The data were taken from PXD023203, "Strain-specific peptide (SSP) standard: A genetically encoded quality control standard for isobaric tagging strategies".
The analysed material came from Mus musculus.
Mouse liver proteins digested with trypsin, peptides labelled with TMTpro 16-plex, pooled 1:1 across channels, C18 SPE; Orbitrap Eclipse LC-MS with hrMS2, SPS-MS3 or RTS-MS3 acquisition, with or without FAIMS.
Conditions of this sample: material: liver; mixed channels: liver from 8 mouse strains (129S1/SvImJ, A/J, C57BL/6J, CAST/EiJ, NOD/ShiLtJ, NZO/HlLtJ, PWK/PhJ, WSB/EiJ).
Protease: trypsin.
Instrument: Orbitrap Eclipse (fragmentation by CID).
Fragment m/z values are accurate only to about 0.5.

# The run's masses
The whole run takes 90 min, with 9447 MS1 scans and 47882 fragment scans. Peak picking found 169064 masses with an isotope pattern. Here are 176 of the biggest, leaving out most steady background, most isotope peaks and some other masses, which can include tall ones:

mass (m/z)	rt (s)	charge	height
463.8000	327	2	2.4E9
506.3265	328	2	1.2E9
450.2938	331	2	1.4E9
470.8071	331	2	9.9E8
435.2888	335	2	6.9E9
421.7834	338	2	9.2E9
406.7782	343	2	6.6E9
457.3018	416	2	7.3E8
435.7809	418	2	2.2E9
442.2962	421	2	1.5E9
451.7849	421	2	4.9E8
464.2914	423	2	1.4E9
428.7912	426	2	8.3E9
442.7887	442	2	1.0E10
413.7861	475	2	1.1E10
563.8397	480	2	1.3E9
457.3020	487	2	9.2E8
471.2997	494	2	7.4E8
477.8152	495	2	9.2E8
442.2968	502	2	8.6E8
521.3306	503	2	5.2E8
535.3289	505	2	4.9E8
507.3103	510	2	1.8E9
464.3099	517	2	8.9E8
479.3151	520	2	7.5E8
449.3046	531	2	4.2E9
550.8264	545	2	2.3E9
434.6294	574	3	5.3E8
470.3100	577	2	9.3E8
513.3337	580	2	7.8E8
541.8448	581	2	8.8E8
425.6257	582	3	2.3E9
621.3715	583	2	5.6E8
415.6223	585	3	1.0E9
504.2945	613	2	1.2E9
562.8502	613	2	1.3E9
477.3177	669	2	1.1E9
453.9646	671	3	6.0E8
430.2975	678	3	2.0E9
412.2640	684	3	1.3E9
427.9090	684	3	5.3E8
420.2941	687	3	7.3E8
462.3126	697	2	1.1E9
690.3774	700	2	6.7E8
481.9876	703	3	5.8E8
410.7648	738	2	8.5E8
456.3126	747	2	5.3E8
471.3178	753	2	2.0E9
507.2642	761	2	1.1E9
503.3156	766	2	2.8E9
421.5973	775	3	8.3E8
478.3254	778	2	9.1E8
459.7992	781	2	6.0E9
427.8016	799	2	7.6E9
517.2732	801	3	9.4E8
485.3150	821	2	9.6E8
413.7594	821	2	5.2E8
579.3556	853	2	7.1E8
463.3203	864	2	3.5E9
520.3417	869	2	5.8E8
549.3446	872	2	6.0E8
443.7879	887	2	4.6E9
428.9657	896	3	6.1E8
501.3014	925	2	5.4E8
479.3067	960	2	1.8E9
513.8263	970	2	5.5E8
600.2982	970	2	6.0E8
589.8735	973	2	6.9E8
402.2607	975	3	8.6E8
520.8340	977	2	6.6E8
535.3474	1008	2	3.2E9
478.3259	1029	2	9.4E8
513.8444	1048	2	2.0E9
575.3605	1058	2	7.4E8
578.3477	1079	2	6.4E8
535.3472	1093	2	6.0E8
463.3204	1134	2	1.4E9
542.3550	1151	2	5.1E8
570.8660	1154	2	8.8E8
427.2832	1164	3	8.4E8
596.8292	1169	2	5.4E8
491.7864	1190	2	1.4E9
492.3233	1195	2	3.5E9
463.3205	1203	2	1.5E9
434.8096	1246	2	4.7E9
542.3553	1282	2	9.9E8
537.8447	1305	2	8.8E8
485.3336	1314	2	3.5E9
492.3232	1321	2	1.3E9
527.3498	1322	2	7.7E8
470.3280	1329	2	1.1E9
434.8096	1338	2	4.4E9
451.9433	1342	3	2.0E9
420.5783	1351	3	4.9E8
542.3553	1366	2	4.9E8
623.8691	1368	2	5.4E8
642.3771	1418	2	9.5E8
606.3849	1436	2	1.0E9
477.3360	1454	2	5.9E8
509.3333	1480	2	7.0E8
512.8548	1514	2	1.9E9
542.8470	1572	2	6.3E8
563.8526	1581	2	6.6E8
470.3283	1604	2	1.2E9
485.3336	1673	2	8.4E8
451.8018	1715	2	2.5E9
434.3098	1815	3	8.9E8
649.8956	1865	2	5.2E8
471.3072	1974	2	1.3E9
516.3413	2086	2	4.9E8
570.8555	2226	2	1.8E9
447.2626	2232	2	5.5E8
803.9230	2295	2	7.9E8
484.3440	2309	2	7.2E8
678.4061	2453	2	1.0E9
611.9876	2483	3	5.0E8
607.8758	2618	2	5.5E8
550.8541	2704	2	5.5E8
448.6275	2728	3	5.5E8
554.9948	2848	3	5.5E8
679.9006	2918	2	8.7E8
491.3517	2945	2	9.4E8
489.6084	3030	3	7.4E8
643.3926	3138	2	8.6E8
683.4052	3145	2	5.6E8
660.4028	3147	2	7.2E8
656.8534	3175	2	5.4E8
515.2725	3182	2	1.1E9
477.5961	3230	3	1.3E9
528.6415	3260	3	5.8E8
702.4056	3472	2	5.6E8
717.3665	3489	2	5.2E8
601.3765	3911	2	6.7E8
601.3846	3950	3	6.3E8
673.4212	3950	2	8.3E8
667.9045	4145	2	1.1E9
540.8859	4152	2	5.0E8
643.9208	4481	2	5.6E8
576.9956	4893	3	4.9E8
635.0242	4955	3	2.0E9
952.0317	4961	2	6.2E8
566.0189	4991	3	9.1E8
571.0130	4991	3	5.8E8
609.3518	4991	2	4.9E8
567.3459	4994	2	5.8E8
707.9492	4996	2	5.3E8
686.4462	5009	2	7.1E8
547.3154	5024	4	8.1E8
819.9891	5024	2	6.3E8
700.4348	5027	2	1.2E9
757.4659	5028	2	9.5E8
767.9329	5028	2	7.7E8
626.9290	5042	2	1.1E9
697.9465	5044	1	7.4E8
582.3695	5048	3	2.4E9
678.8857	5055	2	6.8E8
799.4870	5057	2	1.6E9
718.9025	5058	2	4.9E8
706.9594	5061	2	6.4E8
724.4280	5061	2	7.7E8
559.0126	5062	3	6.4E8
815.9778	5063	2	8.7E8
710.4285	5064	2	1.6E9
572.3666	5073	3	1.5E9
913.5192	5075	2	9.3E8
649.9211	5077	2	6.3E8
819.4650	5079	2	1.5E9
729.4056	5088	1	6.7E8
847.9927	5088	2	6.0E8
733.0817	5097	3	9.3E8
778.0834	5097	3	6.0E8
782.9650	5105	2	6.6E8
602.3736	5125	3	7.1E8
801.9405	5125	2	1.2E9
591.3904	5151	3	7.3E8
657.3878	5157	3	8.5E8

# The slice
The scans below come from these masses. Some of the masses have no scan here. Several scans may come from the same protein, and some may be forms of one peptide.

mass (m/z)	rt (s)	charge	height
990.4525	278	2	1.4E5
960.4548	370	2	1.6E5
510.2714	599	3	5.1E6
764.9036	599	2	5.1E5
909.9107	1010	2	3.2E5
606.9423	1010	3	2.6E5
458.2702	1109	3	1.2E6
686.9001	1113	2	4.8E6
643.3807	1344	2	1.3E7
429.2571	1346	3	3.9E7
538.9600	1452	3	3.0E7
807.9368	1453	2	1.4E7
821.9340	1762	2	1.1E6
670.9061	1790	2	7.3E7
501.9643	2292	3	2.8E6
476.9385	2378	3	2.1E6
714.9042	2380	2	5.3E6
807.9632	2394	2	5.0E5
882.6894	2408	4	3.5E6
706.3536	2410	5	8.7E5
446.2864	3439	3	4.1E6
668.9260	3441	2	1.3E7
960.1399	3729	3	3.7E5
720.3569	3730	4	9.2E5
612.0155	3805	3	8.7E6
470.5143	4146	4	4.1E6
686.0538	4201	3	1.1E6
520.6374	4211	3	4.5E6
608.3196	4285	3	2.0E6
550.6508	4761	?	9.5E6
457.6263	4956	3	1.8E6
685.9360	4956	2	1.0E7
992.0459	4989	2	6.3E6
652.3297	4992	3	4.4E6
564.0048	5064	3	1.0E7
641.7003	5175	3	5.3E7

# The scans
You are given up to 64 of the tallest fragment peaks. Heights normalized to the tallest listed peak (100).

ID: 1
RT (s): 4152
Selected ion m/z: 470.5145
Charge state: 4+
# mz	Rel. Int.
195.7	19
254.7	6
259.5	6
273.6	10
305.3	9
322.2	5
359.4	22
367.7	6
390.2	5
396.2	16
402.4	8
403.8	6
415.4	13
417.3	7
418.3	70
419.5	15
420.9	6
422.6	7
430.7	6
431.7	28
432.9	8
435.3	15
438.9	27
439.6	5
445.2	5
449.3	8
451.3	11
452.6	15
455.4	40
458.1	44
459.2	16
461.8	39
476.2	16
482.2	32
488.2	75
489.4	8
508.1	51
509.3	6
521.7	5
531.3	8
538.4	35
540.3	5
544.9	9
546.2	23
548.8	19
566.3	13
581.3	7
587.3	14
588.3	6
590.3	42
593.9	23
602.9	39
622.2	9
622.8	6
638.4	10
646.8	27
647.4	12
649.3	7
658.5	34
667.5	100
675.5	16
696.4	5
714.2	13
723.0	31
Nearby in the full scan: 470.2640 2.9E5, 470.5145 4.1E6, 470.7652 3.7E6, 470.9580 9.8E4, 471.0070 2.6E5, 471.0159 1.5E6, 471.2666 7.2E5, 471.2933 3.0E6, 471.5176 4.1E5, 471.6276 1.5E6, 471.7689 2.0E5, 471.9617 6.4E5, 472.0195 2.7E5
Peptide call: (tmtpro)-IQEETHHLVEAIR
Match confidence: very high
Other contenders: none in contention
From: Cytochrome P450 2J5 (Cyp2j5, O54749)
What each peak is:
y11^2+: 667.5
y4: 488.2
b1: 418.3
b7^2+: 590.3
y10^2+: 602.9
y9^2+: 538.4
b8^2+: 646.8
b2: 546.2
y3 or y9^3+: 359.4
b3: 675.5
y5: 587.3
y4 M+1: 489.4
y5 M+1: 588.3
b9^2+: 696.4
a1: 390.2
b6^2+: 521.7

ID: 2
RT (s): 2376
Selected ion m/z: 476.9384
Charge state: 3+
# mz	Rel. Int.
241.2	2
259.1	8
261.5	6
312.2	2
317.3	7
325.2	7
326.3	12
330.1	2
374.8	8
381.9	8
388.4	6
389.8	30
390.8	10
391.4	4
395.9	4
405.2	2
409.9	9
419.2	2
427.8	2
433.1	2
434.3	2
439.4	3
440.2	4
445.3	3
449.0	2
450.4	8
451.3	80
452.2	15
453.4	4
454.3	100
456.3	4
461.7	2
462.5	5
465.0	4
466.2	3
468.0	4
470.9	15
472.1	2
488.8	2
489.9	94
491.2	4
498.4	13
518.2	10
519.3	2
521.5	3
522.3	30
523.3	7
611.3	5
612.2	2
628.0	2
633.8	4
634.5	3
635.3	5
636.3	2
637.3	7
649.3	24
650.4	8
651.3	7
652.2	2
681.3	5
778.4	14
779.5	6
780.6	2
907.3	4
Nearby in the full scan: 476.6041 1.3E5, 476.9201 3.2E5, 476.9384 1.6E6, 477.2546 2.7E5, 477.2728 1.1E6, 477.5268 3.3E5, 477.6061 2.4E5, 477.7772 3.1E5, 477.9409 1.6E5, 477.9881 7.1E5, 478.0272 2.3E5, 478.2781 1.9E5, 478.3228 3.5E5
Peptide call: (tmtpro)-NVMEEAK(tmtpro)
Match confidence: very high
Other contenders: none in contention
From: Coatomer subunit beta' (Copb2, O55029)
What each peak is:
b5^2+: 454.3
b6^2+: 489.9
y1: 451.3
y2: 522.3
b4^2+: 389.8
b3: 649.3
y1 M+1: 452.2
precursor-18^3+: 470.9
b4: 778.4
y3^2+: 326.3
b2: 518.2
y4-18^2+: 381.9
b3 M+1: 650.4
y2 M+1: 523.3
b4 M+1: 779.5
y5^2+: 456.3
b2 M+1: 519.3
b1: 419.2

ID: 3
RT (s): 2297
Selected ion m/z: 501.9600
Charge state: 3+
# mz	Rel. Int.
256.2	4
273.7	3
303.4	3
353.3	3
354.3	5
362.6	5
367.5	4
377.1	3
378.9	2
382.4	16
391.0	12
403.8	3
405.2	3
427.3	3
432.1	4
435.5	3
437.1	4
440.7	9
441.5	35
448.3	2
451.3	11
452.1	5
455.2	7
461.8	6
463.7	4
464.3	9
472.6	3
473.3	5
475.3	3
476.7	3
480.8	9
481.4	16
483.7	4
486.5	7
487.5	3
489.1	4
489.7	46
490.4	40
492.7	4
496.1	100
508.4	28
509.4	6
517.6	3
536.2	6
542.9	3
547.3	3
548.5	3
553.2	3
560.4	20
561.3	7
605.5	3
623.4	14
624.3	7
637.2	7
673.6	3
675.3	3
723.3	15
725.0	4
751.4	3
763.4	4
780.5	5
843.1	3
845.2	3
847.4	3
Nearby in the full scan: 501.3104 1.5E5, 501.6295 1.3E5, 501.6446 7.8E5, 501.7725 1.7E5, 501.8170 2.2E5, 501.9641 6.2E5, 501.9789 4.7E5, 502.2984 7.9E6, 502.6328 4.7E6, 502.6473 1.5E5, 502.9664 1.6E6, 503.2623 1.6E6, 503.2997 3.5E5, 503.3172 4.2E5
Peptide call: (tmtpro)-GVVYGTDGK(tmtpro)
Match confidence: very high
Other contenders: none in contention
From: Caspase-8 (Casp8, O89110)
What each peak is:
precursor-18^3+: 496.1
b7-18^2+: 489.7
y2-18: 490.4
b6^2+: 441.5
y2: 508.4
b3: 560.4
b4: 723.3
y3: 623.4
b5^2+ or y5^2+: 391.0
y1: 451.3
b3 M+1: 561.3
y3 M+1: 624.3
y2 M+1: 509.4
b5: 780.5

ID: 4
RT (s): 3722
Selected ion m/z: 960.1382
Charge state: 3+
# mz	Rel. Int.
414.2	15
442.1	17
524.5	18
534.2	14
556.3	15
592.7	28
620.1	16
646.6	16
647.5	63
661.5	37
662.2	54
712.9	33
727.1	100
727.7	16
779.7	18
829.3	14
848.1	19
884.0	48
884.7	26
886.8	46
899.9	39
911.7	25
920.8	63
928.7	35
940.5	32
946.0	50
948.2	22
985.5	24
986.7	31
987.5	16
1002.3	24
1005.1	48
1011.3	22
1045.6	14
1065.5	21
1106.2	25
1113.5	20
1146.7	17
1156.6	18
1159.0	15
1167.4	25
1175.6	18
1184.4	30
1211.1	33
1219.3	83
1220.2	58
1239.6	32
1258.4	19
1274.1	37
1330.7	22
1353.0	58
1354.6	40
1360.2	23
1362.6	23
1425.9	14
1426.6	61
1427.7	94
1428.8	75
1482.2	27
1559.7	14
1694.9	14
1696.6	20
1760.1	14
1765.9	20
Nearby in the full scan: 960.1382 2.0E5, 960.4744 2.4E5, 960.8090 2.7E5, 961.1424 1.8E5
Peptide call: (tmtpro)-HPEMADQAHMPYTNAVIHEVQR
Match confidence: high
Other contenders: none in contention
From: Cytochrome P450 2D9 (Cyp2d9, P11714)
What each peak is:
b10^2+: 727.1
y21^2+: 1219.3
y12: 1426.6
b21^2+: 1353.0
y17^2+: 1005.1
b9^2+: 661.5
b8: 1184.4
b8^2+: 592.7
y19^2+ or b17^2+: 1106.2
b6: 985.5
y9: 1065.5
y15: 1765.9
b7: 1113.5
y14^2+ or b12-18^2+: 848.1
a8: 1156.6
y13^2+: 779.7
b1: 442.1
a1: 414.2
y14: 1694.9

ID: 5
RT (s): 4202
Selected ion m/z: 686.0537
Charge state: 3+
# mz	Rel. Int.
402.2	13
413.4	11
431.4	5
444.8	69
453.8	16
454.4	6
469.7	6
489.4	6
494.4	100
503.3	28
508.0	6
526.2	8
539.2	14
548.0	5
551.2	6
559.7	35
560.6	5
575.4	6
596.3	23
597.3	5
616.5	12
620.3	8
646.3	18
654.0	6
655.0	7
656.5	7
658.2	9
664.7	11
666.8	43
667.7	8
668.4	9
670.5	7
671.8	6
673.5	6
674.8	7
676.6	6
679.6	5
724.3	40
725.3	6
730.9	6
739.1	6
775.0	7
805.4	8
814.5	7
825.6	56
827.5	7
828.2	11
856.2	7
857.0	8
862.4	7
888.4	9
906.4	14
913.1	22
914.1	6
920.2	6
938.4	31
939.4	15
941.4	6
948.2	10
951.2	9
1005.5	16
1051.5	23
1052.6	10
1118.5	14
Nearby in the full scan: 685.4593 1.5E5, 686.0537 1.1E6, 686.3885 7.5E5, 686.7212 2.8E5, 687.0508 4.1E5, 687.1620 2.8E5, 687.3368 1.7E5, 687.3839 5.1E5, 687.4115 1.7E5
Peptide call: (tmtpro)-S(fo)VTGQTVLITGAGHGIGR
Match confidence: low
Other contenders: (tmtpro)-SVT(fo)GQTVLITGAGHGIGR (low)
Localization is not certain.
From: 17-beta-hydroxysteroid dehydrogenase 13 (Hsd17b13, Q8VCR2)
What each peak is for the first candidate:
b10^2+: 666.8
y8: 724.3
b8^2+: 559.7
y10: 938.4
b7^2+: 503.3
y6: 596.3
y11: 1051.5
b16^2+: 913.1
b7: 1005.5
y10 M+1: 939.4
b8: 1118.5
b6: 906.4
y5: 539.2
y4: 402.2
b9^2+: 616.5
y9^2+: 413.4
b14^2+: 828.2
y11 M+1: 1052.6
b6-18: 888.4
y11^2+: 526.2
b5: 805.4
b3: 620.3
y8 M+1: 725.3
y10^2+: 469.7
b17^2+: 941.4
b12^2+: 730.9
y6 M+1: 597.3

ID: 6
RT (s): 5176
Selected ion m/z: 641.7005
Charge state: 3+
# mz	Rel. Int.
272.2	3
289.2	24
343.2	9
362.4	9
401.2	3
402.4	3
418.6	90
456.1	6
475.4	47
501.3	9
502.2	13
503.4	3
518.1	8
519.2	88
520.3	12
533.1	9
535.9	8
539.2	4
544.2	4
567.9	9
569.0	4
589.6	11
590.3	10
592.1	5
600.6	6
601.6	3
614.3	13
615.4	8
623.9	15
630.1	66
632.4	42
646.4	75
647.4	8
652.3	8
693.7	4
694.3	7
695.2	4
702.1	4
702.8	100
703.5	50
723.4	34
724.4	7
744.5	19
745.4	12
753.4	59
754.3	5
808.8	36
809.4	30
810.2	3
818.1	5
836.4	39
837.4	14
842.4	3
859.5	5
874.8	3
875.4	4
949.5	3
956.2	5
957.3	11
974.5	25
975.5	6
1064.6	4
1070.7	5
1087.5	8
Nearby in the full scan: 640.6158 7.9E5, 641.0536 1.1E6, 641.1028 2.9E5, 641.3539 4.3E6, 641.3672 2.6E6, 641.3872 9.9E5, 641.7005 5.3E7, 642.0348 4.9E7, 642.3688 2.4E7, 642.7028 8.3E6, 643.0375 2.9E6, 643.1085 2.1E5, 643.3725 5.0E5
Peptide call: (tmtpro)-SFIAILDNLLTENR
Match confidence: very high
Other contenders: none in contention
From: Cytochrome P450 2D9 (Cyp2d9, P11714)
What each peak is:
b10^2+: 702.8
y4: 519.2
b9^2+: 646.4
b11^2+: 753.4
b6^2+: 475.4
y5: 632.4
b5: 836.4
b4: 723.4
y8: 974.5
y2: 289.2
b11-18^2+: 744.5
b5 M+1: 837.4
y4-17: 502.2
y5-18: 614.3
y4 M+1: 520.3
b8^2+: 590.3
b7^2+: 533.1
b4^2+: 362.4
y4-18: 501.3
b3: 652.3
y9: 1087.5
b4 M+1: 724.4
y8 M+1: 975.5
b12^2+: 818.1
y7: 859.5
y9^2+: 544.2
b2: 539.2
b7: 1064.6
b6: 949.5
y3-17: 401.2
y2-17: 272.2
y4-17 M+1: 503.4

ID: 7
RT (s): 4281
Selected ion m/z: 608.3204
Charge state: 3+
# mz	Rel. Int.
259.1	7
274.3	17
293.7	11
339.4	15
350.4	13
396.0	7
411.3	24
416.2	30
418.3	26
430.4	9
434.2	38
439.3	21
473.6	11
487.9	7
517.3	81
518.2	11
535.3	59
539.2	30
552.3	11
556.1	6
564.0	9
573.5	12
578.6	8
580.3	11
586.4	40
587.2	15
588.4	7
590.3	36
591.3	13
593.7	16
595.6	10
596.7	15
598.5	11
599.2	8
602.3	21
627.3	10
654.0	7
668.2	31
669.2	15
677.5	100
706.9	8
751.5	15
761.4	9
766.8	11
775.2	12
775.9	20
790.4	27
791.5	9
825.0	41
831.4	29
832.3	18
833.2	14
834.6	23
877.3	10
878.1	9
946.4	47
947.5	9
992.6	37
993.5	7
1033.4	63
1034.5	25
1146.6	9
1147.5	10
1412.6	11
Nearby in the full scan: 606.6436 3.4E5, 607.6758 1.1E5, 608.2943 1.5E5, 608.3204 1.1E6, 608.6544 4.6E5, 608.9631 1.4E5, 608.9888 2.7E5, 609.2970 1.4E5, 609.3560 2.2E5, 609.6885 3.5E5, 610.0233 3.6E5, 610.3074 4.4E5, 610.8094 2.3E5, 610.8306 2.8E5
Peptide call: (tmtpro)-LVC(cam)ISDYEQHVR
Match confidence: very high
Other contenders: none in contention
From: 2-Hydroxyacid oxidase 1 (Hao1, Q9WU19)
What each peak is:
b3: 677.5
b2 or y8^2+: 517.3
y8: 1033.4
y7: 946.4
b11^2+: 825.0
b6: 992.6
y5: 668.2
y6^2+: 416.2
y4: 539.2
y6: 831.4
b4: 790.4
b1: 418.3
y8 M+1: 1034.5
y3: 411.3
precursor-18^3+: 602.3
b10^2+: 775.9
y6 M+1: 832.3
y2: 274.3
y5 M+1: 669.2
y7^2+: 473.6
b9: 1412.6
b5: 877.3
y7 M+1: 947.5
y9: 1146.6
b4 M+1: 791.5
b7^2+: 578.6
b9^2+: 706.9
b4^2+: 396.0
b6-18^2+: 487.9
y10^2+: 654.0
b6 M+1: 993.5
b2^2+: 259.1

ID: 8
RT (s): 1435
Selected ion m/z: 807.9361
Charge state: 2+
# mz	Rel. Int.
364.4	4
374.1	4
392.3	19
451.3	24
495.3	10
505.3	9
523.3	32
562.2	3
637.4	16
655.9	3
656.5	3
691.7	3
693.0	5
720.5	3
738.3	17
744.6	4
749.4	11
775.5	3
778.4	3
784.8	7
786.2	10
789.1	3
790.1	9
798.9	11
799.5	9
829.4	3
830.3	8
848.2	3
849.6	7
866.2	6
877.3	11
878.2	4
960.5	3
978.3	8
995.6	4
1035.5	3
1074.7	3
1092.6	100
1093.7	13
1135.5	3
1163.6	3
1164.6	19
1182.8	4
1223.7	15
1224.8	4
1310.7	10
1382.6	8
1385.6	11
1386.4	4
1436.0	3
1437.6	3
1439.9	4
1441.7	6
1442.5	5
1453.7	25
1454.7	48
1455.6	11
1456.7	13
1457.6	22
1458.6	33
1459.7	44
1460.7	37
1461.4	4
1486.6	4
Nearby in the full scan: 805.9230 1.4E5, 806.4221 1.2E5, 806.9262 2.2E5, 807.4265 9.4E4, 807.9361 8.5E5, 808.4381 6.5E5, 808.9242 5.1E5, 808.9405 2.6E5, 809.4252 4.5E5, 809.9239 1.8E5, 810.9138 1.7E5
Peptide call: (tmtpro)-SMPEQTGEK(tmtpro)
Match confidence: very high
Other contenders: none in contention
From: Large ribosomal subunit protein eL30 (Rpl30, P62889)
What each peak is:
y7: 1092.6
b2: 523.3
y1: 451.3
b8: 1164.6
b1: 392.3
y4: 738.3
y3: 637.4
y8: 1223.7
y7 M+1: 1093.7
precursor-18^2+: 798.9
b5: 877.3
b4: 749.4
a2: 495.3
b2-18: 505.3
a1: 364.4
y6: 995.6
y8 M+1: 1224.8
b5 M+1: 878.2
b6-18: 960.5
b7: 1035.5
y4-18: 720.5
y7-18: 1074.7

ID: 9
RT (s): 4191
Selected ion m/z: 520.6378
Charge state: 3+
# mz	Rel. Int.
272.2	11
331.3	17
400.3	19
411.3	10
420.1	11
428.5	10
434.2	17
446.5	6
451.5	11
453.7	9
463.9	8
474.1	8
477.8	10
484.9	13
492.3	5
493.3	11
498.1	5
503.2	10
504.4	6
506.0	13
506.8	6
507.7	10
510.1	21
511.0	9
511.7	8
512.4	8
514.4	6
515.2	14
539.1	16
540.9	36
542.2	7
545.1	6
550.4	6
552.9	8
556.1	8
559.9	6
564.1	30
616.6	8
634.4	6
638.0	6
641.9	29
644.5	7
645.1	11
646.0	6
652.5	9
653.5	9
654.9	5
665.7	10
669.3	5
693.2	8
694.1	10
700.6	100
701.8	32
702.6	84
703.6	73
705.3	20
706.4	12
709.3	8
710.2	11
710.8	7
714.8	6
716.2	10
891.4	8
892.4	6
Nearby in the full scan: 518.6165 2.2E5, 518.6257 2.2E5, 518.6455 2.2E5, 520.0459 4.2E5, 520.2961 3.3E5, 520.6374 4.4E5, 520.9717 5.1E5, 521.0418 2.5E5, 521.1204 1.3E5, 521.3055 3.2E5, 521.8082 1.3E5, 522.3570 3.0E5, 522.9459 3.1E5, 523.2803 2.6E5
Peptide call: (tmtpro)-ELSAWIQRPR
Match confidence: very high
Other contenders: none in contention
From: Hydroxyproline dehydrogenase (Prodh2, Q8VCZ9)
What each peak is:
y9^2+: 564.1
b4: 705.3
b1: 434.2
b4 M+1: 706.4
y2: 272.2
b8^2+: 645.1
y6^2+: 428.5
y8^2+: 507.7
y3-17: 411.3
y4: 556.1
b5: 891.4
y7^2+: 463.9
b3: 634.4
b5 M+1: 892.4
y5: 669.3

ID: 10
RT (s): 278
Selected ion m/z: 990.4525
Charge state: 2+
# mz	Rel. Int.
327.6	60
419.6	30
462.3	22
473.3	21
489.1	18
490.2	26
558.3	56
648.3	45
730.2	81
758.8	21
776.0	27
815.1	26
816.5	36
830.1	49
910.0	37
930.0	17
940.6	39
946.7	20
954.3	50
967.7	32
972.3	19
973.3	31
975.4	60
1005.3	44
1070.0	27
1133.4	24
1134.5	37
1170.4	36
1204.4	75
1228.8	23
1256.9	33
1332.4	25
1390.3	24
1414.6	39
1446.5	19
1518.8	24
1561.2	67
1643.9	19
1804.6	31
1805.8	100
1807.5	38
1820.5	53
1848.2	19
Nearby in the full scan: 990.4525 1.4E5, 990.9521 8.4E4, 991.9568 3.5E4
Peptide call: (tmtpro)-GGAGTQGGDEAQGQGDDR
Match confidence: very high
Other contenders: none in contention
From: E3 ubiquitin-protein ligase TRIM56 (Trim56, Q80VI1)
What each peak is:
b17: 1805.8
y12: 1204.4
y9: 975.4
b5: 648.3
b9: 1005.3
b10: 1134.5
b3: 490.2
y13: 1332.4
b14: 1518.8
a3 or y4: 462.3

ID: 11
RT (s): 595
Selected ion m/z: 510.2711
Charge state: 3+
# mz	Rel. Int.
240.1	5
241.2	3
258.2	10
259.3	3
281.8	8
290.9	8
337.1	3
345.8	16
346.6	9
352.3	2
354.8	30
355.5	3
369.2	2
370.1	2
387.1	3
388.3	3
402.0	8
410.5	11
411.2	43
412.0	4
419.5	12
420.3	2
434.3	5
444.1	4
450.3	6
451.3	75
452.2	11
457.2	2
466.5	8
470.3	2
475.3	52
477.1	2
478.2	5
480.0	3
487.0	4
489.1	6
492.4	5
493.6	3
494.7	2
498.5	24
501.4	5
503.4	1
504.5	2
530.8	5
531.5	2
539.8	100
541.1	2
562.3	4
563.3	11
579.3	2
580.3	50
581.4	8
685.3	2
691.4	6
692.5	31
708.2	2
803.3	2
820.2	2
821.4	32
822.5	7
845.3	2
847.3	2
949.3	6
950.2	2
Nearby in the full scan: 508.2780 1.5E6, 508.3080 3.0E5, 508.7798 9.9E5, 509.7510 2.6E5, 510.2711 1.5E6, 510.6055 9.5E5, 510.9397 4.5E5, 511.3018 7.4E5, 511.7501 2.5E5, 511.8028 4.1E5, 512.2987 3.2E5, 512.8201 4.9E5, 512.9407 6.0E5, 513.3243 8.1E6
Peptide call: (tmtpro)-EEEEQEK(tmtpro)
Match confidence: very high
Other contenders: none in contention
From: Caldesmon 1 (Cald1, S4R1T7)
What each peak is:
b6^2+: 539.8
y1: 451.3
b5^2+: 475.3
y2: 580.3
b4^2+: 411.2
b4: 821.4
b3: 692.5
y3^2+: 354.8
y4^2+: 419.5
y1 M+1: 452.2
b2: 563.3
y2 M+1: 581.4
b5-18^2+: 466.5
b4 M+1: 822.5
b5: 949.3
y3-17: 691.4
b6-18^2+: 530.8
y2-18: 562.3
b5 M+1: 950.2

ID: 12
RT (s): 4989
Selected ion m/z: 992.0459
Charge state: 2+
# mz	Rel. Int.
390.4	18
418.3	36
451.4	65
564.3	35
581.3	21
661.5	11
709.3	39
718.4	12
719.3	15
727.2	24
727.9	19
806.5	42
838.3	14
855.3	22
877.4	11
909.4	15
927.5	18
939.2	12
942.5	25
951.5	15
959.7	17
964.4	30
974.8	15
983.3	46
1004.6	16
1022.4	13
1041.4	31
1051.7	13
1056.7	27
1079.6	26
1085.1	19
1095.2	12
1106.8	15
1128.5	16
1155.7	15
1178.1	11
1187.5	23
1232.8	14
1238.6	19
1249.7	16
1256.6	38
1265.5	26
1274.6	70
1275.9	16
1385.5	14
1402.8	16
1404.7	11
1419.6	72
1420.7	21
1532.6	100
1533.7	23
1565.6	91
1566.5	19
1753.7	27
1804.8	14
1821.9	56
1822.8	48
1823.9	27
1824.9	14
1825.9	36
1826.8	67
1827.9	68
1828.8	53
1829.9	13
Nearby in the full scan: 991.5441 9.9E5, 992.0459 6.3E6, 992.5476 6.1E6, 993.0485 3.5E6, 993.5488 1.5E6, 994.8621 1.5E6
Peptide call: (tmtpro)-LYQSMNSQYLK(tmtpro)
Match confidence: very high
Other contenders: none in contention
From: Lysosomal protective protein (Ctsa, P16675)
What each peak is:
b10: 1532.6
y10: 1565.6
b9: 1419.6
y8: 1274.6
y1: 451.4
precursor-18^2+: 983.3
b3: 709.3
b8: 1256.6
b1: 418.3
y2: 564.3
b6: 1041.4
y6: 1056.7
y5: 942.5
y3: 727.2
y7: 1187.5
b10 M+1: 1533.7
y4: 855.3
b2: 581.3
b9 M+1: 1420.7
b8-18: 1238.6
y10 M+1: 1566.5
b5: 927.5
a1: 390.4
y9: 1402.8
b7: 1128.5
b5-18: 909.4

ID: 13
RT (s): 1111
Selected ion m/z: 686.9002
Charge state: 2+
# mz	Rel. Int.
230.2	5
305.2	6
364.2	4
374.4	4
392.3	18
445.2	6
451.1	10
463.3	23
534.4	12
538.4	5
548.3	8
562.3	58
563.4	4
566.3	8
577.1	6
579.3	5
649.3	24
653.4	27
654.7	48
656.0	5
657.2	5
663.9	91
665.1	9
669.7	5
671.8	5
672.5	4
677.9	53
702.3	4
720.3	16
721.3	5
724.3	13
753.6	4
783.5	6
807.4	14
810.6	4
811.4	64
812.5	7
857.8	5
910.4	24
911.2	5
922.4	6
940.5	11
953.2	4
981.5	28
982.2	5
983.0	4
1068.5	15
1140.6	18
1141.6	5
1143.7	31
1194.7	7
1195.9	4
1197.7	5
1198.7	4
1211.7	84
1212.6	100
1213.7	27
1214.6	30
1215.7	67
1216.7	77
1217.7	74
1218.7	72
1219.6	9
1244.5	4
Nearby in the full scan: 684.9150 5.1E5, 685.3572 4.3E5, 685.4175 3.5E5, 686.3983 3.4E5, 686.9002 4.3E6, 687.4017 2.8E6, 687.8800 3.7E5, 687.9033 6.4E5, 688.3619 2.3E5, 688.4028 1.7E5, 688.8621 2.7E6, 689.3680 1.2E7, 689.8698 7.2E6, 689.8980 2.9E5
Peptide call: (tmtpro)-SAVSASS(fo)K(tmtpro)
Match confidence: high
Other contenders: none in contention
From: Cytochrome b-c1 complex subunit 7 (Uqcrb, Q9D855)
What each peak is:
y5: 811.4
b3: 562.3
precursor-18^2+: 677.9
y7: 981.5
y3: 653.4
b4: 649.3
y6: 910.4
b2: 463.3
b1: 392.3
b5: 720.3
b6: 807.4
y4: 724.3
a3: 534.4
y1: 451.1
y2: 566.3
y2-18: 548.3
y5 M+1: 812.5
b2-18: 445.2
b7: 922.4
b5 M+1: 721.3
b5-18: 702.3
b3 M+1: 563.4
a1: 364.2

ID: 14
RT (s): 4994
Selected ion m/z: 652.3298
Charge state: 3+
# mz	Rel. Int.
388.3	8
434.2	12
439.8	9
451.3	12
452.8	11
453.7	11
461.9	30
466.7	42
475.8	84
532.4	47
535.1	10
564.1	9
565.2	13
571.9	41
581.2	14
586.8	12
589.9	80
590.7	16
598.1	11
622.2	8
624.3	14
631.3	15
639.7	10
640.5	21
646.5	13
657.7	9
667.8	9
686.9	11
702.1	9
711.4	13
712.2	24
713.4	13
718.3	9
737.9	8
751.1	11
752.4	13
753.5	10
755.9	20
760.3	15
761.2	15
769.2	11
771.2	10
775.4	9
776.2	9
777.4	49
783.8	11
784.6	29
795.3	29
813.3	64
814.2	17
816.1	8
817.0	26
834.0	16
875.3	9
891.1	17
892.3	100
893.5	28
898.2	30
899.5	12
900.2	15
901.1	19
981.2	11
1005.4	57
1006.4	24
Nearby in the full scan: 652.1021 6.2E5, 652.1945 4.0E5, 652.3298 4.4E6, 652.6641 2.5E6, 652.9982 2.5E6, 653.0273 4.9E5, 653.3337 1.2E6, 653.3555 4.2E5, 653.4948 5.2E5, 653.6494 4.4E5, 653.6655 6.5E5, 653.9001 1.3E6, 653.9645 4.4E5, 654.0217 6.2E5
Peptide call: (tmtpro)-EMFTHLDQNFVNR
Match confidence: very high
Other contenders: none in contention
From: Cytochrome P450 2J5 (Cyp2j5, O54749)
What each peak is:
y7: 892.3
b5^2+: 475.8
b7^2+: 589.9
b4: 813.3
y8: 1005.4
y6: 777.4
b6^2+: 532.4
y9^2+: 571.9
b4-18: 795.3
y7 M+1: 893.5
b3: 712.2
y8 M+1: 1006.4
b12^2+: 891.1
b4 M+1: 814.2
b11^2+: 834.0
y12^2+: 761.2
b3 M+1: 713.4
b2: 565.2
b1: 434.2
y4: 535.1
y10^2+: 622.2

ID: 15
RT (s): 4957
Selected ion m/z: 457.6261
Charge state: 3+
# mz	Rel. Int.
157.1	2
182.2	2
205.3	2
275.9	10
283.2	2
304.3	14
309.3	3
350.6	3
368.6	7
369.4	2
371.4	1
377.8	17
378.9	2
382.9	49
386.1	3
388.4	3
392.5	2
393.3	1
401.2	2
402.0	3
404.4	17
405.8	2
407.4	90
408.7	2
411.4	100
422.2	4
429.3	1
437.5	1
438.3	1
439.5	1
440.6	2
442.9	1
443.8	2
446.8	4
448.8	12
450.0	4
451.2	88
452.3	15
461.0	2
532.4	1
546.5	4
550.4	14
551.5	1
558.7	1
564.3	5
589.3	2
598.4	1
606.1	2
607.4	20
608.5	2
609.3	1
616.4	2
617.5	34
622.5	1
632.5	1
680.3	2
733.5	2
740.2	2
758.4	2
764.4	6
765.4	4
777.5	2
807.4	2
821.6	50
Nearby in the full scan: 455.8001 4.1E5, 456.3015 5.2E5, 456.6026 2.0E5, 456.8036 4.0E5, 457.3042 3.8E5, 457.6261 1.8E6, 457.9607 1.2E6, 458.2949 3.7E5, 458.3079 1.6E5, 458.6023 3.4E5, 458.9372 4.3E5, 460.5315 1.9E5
Peptide call: (tmtpro)-AGLAFGVK(tmtpro)
Match confidence: high
Other contenders: none in contention
From: Hydroxyproline dehydrogenase (Prodh2, Q8VCZ9)
What each peak is:
b6^2+: 411.4
y1: 451.2
b6: 821.6
b5^2+: 382.9
b4: 617.5
y3: 607.4
y5-18^2+: 404.4
y4^2+: 377.8
y1 M+1: 452.3
y3^2+: 304.3
y2: 550.4
y2^2+: 275.9
b5: 764.4
b3: 546.5
b4^2+: 309.3
y3 M+1: 608.5
y2 M+1: 551.5

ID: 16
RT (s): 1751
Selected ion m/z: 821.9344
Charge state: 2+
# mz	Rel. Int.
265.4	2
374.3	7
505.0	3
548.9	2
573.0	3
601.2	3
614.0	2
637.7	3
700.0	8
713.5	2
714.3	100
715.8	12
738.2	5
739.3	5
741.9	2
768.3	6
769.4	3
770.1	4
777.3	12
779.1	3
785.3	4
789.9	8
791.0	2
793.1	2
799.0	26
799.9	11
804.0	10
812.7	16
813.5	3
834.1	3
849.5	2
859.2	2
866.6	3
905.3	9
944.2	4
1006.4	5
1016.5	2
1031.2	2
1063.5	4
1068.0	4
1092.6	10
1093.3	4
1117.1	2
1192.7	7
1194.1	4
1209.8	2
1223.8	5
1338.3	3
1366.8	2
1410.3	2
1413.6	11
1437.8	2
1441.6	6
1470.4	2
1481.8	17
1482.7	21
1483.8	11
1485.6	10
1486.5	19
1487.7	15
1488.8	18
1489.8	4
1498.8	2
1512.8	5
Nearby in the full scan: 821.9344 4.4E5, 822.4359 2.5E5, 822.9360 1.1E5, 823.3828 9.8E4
Peptide call: (tmtpro)-S(fo)MPEQTGEK(tmtpro)
Match confidence: low
Other contenders: none in contention
From: Large ribosomal subunit protein eL30 (Rpl30, P62889), if the peptide is right
What each peak is:
precursor-18^2+: 812.7
b4: 777.3
y7: 1092.6
b5: 905.3
b8: 1192.7
b6: 1006.4
y4: 738.2
b7: 1063.5
y5: 866.6
y5-17: 849.5

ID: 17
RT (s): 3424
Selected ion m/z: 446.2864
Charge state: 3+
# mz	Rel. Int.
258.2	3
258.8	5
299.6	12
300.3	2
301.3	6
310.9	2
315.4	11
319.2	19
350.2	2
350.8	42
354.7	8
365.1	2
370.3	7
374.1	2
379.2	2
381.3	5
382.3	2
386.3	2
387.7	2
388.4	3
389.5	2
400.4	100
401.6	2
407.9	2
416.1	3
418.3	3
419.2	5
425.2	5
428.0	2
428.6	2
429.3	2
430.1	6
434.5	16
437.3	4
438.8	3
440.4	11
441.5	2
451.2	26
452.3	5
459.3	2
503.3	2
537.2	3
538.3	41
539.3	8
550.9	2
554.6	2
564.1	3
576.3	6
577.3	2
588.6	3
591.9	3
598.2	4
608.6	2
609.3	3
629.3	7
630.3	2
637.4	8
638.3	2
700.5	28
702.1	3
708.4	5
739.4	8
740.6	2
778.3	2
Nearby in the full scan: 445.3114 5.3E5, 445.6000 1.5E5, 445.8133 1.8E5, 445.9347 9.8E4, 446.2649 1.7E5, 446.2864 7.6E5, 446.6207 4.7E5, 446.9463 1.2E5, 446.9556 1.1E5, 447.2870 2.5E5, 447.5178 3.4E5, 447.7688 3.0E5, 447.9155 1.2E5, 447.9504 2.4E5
Peptide call: (tmtpro)-NPLAVSK(tmtpro)
Match confidence: very high
Other contenders: none in contention
From: 2-Hydroxyacid oxidase 1 (Hao1, Q9WU19)
What each peak is:
b5^2+: 400.4
b4^2+: 350.8
y2: 538.3
b4: 700.5
y1: 451.2
y3^2+: 319.2
b3^2+: 315.4
precursor-18^3+: 440.4
y2 M+1: 539.3
y3: 637.4
y4^2+: 354.7
b3: 629.3
y1 M+1: 452.3
b1: 419.2
y4: 708.4
b3 M+1: 630.3
y3 M+1: 638.3

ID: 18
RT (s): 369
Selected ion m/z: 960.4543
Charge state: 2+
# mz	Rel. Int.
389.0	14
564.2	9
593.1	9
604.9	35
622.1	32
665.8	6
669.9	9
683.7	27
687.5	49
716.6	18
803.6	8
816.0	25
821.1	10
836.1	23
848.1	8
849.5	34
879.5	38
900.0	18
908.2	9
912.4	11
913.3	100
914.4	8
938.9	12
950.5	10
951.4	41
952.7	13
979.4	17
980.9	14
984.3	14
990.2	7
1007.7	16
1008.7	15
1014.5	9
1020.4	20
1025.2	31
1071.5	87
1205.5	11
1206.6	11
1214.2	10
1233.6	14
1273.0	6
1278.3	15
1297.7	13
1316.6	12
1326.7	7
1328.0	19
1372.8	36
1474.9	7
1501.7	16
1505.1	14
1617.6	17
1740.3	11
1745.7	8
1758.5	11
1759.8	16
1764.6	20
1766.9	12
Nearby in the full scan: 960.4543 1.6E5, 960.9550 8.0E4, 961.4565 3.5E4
Peptide call: (tmtpro)-NEGS(fo)ESAPEGQAQQR
Match confidence: moderate
Other contenders: (tmtpro)-NEGSES(fo)APEGQAQQR (very low)
Localization is not certain.
From: Y-box-binding protein 1 (Ybx1, P62960)
What each peak is for the first candidate:
y8: 913.3
y10: 1071.5
y6: 687.5
precursor-18^2+: 951.4
y13: 1372.8
b5: 849.5
b13: 1617.6
a7: 979.4
y14: 1501.7
b7: 1007.7
b9: 1233.6
y9: 984.3
a9: 1205.5
b14: 1745.7
y8 M+1: 914.4
b7-17: 990.2

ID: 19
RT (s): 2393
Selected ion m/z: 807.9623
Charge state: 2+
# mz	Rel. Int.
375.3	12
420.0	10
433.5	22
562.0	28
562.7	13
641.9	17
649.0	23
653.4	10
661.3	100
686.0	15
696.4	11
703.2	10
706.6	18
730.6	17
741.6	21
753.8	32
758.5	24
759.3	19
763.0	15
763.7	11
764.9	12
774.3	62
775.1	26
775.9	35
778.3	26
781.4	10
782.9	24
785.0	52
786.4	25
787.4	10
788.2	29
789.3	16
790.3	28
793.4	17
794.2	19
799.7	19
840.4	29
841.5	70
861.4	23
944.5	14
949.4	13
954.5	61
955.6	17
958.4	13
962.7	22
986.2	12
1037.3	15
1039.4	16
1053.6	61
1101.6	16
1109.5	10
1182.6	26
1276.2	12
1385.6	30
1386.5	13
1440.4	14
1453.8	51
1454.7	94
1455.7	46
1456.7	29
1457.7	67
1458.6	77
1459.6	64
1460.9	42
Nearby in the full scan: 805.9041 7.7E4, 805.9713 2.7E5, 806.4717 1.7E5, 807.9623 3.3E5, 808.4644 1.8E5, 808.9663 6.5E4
Peptide call: (tmtpro)-QEVISTS(fo)SK(tmtpro)
Match confidence: low
Other contenders: (tmtpro)-QEVISTSS(fo)K(tmtpro) (low)
Localization is not certain.
From: Small ribosomal subunit protein RACK1 (Rack1, P68040)
What each peak is for the first candidate:
b3: 661.3
y5: 841.5
b4: 774.3
y6: 954.5
y7: 1053.6
b4 M+1: 775.1
y8: 1182.6
b5: 861.4
y6 M+1: 955.6
b6-18: 944.5
y3: 653.4

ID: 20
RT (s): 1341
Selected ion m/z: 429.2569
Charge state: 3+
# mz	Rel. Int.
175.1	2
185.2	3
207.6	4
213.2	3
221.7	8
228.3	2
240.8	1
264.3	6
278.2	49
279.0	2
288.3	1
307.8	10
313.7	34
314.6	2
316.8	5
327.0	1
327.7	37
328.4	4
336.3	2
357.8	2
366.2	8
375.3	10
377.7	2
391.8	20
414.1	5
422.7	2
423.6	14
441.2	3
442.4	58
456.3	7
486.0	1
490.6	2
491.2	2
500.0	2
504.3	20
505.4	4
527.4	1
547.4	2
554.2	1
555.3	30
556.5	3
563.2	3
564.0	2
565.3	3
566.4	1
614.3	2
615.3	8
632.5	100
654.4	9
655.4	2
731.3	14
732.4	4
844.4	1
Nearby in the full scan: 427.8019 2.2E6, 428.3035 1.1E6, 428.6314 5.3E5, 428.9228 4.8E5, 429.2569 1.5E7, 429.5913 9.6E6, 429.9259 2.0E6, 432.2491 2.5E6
Peptide call: (tmtpro)-HLVQESLR
Match confidence: very high
Other contenders: none in contention
From: Urocanate hydratase (Uroc1, Q8VC12)
What each peak is:
y5: 632.5
b1: 442.4
b2^2+: 278.2
b3^2+: 327.7
b2: 555.3
y4: 504.3
b4^2+: 391.8
precursor-18^3+: 423.6
y6: 731.3
y5-18^2+: 307.8
y3: 375.3
b3: 654.4
b1^2+: 221.7
y6^2+: 366.2
b5^2+: 456.3
y5^2+: 316.8
y6 M+1: 732.4
y4 M+1: 505.4
b7^2+: 556.5
y1: 175.1
y7^2+: 422.7
b3 M+1: 655.4

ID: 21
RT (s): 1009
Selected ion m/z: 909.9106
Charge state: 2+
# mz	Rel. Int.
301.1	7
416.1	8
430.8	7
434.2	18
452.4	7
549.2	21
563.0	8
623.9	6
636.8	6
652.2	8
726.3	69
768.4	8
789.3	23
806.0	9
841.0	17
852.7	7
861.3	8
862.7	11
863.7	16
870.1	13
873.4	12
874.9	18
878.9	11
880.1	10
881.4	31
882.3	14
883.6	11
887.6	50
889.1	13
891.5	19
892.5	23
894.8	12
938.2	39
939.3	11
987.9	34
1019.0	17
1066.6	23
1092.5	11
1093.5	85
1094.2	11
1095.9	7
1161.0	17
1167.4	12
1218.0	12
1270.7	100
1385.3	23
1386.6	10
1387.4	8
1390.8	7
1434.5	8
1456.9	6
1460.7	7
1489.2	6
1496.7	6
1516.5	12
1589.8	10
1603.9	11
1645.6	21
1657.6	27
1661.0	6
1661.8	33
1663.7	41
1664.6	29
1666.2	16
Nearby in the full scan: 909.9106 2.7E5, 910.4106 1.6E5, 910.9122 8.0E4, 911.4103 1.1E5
Peptide call: (tmtpro)-EDCTQPDYEATSR
Match confidence: very high
Other contenders: none in contention
From: Hydroxyproline dehydrogenase (Prodh2, Q8VCZ9)
What each peak is:
y11: 1270.7
b7: 1093.5
y6: 726.3
y8: 938.2
b5: 881.4
y9: 1066.6
y12 or b9: 1385.3
b2: 549.2
y4 or b1: 434.2
b5 M+1: 882.3
y10: 1167.4
y8 M+1: 939.3
b3: 652.2
y5: 563.0
y4-18: 416.1

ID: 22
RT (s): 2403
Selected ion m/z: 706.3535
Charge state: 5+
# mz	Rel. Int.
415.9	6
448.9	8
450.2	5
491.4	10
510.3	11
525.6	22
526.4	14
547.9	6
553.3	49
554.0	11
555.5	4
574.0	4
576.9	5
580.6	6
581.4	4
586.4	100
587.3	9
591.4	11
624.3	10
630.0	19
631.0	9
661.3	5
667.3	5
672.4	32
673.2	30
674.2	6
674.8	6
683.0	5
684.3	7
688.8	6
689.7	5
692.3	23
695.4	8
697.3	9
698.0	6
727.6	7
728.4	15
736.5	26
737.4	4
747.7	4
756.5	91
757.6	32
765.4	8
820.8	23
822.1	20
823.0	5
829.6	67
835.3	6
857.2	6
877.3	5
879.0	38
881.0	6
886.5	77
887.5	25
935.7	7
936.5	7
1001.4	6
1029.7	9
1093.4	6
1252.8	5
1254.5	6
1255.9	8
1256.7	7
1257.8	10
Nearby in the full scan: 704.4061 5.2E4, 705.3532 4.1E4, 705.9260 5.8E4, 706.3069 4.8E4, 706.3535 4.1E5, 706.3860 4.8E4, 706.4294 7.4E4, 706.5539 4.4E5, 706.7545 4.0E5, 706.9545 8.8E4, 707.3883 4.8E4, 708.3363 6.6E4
Peptide call: (tmtpro)-RPQYSNPPVQGEVMEGADNQGAGEQGRPVR
Match confidence: high
Other contenders: none in contention
From: Y-box-binding protein 1 (Ybx1, P62960)
What each peak is:
y15^2+: 756.5
y17^2+: 886.5
b12^2+: 829.6
b13^2+: 879.0
b9^2+: 672.4
b10^2+: 736.5
y13^2+: 692.3
y4-17: 510.3
y17^3+: 591.4
y6-17: 695.4

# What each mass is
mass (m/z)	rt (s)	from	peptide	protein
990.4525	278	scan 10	(tmtpro)-GGAGTQGGDEAQGQGDDR	Trim56
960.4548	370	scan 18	(tmtpro)-NEGS(fo)ESAPEGQAQQR (site uncertain)	Ybx1
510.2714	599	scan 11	(tmtpro)-EEEEQEK(tmtpro)	Cald1
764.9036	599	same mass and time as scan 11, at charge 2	(tmtpro)-EEEEQEK(tmtpro)	Cald1
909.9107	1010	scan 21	(tmtpro)-EDCTQPDYEATSR	Prodh2
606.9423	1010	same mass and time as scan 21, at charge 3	(tmtpro)-EDCTQPDYEATSR	Prodh2
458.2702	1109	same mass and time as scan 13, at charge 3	(tmtpro)-SAVSASS(fo)K(tmtpro)	Uqcrb
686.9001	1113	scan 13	(tmtpro)-SAVSASS(fo)K(tmtpro)	Uqcrb
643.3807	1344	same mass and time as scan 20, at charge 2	(tmtpro)-HLVQESLR	Uroc1
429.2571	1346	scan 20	(tmtpro)-HLVQESLR	Uroc1
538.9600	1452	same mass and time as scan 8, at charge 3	(tmtpro)-SMPEQTGEK(tmtpro)	Rpl30
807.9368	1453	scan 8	(tmtpro)-SMPEQTGEK(tmtpro)	Rpl30
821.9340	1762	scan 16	(tmtpro)-S(fo)MPEQTGEK(tmtpro) (only a guess)	Rpl30, if the peptide is right
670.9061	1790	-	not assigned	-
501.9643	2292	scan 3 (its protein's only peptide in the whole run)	(tmtpro)-GVVYGTDGK(tmtpro)	Casp8 (rests on one peptide)
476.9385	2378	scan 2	(tmtpro)-NVMEEAK(tmtpro)	Copb2
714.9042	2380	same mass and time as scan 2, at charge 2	(tmtpro)-NVMEEAK(tmtpro)	Copb2
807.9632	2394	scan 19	(tmtpro)-QEVISTS(fo)SK(tmtpro) (site uncertain)	Rack1
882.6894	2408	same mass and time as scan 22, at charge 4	(tmtpro)-RPQYSNPPVQGEVMEGADNQGAGEQGRPVR	Ybx1
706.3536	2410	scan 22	(tmtpro)-RPQYSNPPVQGEVMEGADNQGAGEQGRPVR	Ybx1
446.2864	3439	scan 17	(tmtpro)-NPLAVSK(tmtpro)	Hao1
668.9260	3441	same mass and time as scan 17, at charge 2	(tmtpro)-NPLAVSK(tmtpro)	Hao1
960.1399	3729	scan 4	(tmtpro)-HPEMADQAHMPYTNAVIHEVQR	Cyp2d9
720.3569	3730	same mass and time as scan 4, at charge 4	(tmtpro)-HPEMADQAHMPYTNAVIHEVQR	Cyp2d9
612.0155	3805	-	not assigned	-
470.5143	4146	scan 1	(tmtpro)-IQEETHHLVEAIR	Cyp2j5
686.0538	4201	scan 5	(tmtpro)-S(fo)VTGQTVLITGAGHGIGR (site uncertain)	Hsd17b13
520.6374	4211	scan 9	(tmtpro)-ELSAWIQRPR	Prodh2
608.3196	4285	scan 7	(tmtpro)-LVC(cam)ISDYEQHVR	Hao1
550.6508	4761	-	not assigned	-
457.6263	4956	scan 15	(tmtpro)-AGLAFGVK(tmtpro)	Prodh2
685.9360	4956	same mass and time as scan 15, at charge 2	(tmtpro)-AGLAFGVK(tmtpro)	Prodh2
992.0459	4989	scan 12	(tmtpro)-LYQSMNSQYLK(tmtpro)	Ctsa
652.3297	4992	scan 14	(tmtpro)-EMFTHLDQNFVNR	Cyp2j5
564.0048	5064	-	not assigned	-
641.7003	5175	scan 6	(tmtpro)-SFIAILDNLLTENR	Cyp2d9

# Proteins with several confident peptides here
- Scans 1 and 14: 2 peptides of Cytochrome P450 2J5 (Cyp2j5, O54749). These scans cover residues 99-111 and 159-171 of its 501 residues.
- Scans 4 and 6: 2 peptides of Cytochrome P450 2D9 (Cyp2d9, P11714). These scans cover residues 249-262 and 347-368 of its 504 residues.
- Scans 7 and 17: 2 peptides of 2-Hydroxyacid oxidase 1 (Hao1, Q9WU19). These scans cover residues 5-16 and 363-369 of its 370 residues.
- Scans 9, 15 and 21: 3 peptides of Hydroxyproline dehydrogenase (Prodh2, Q8VCZ9). These scans cover residues 172-181, 294-301 and 321-333 of its 456 residues.
- Scans 18 and 22: 2 peptides of Y-box-binding protein 1 (Ybx1, P62960). These scans cover residues 169-183 and 203-232 of its 322 residues.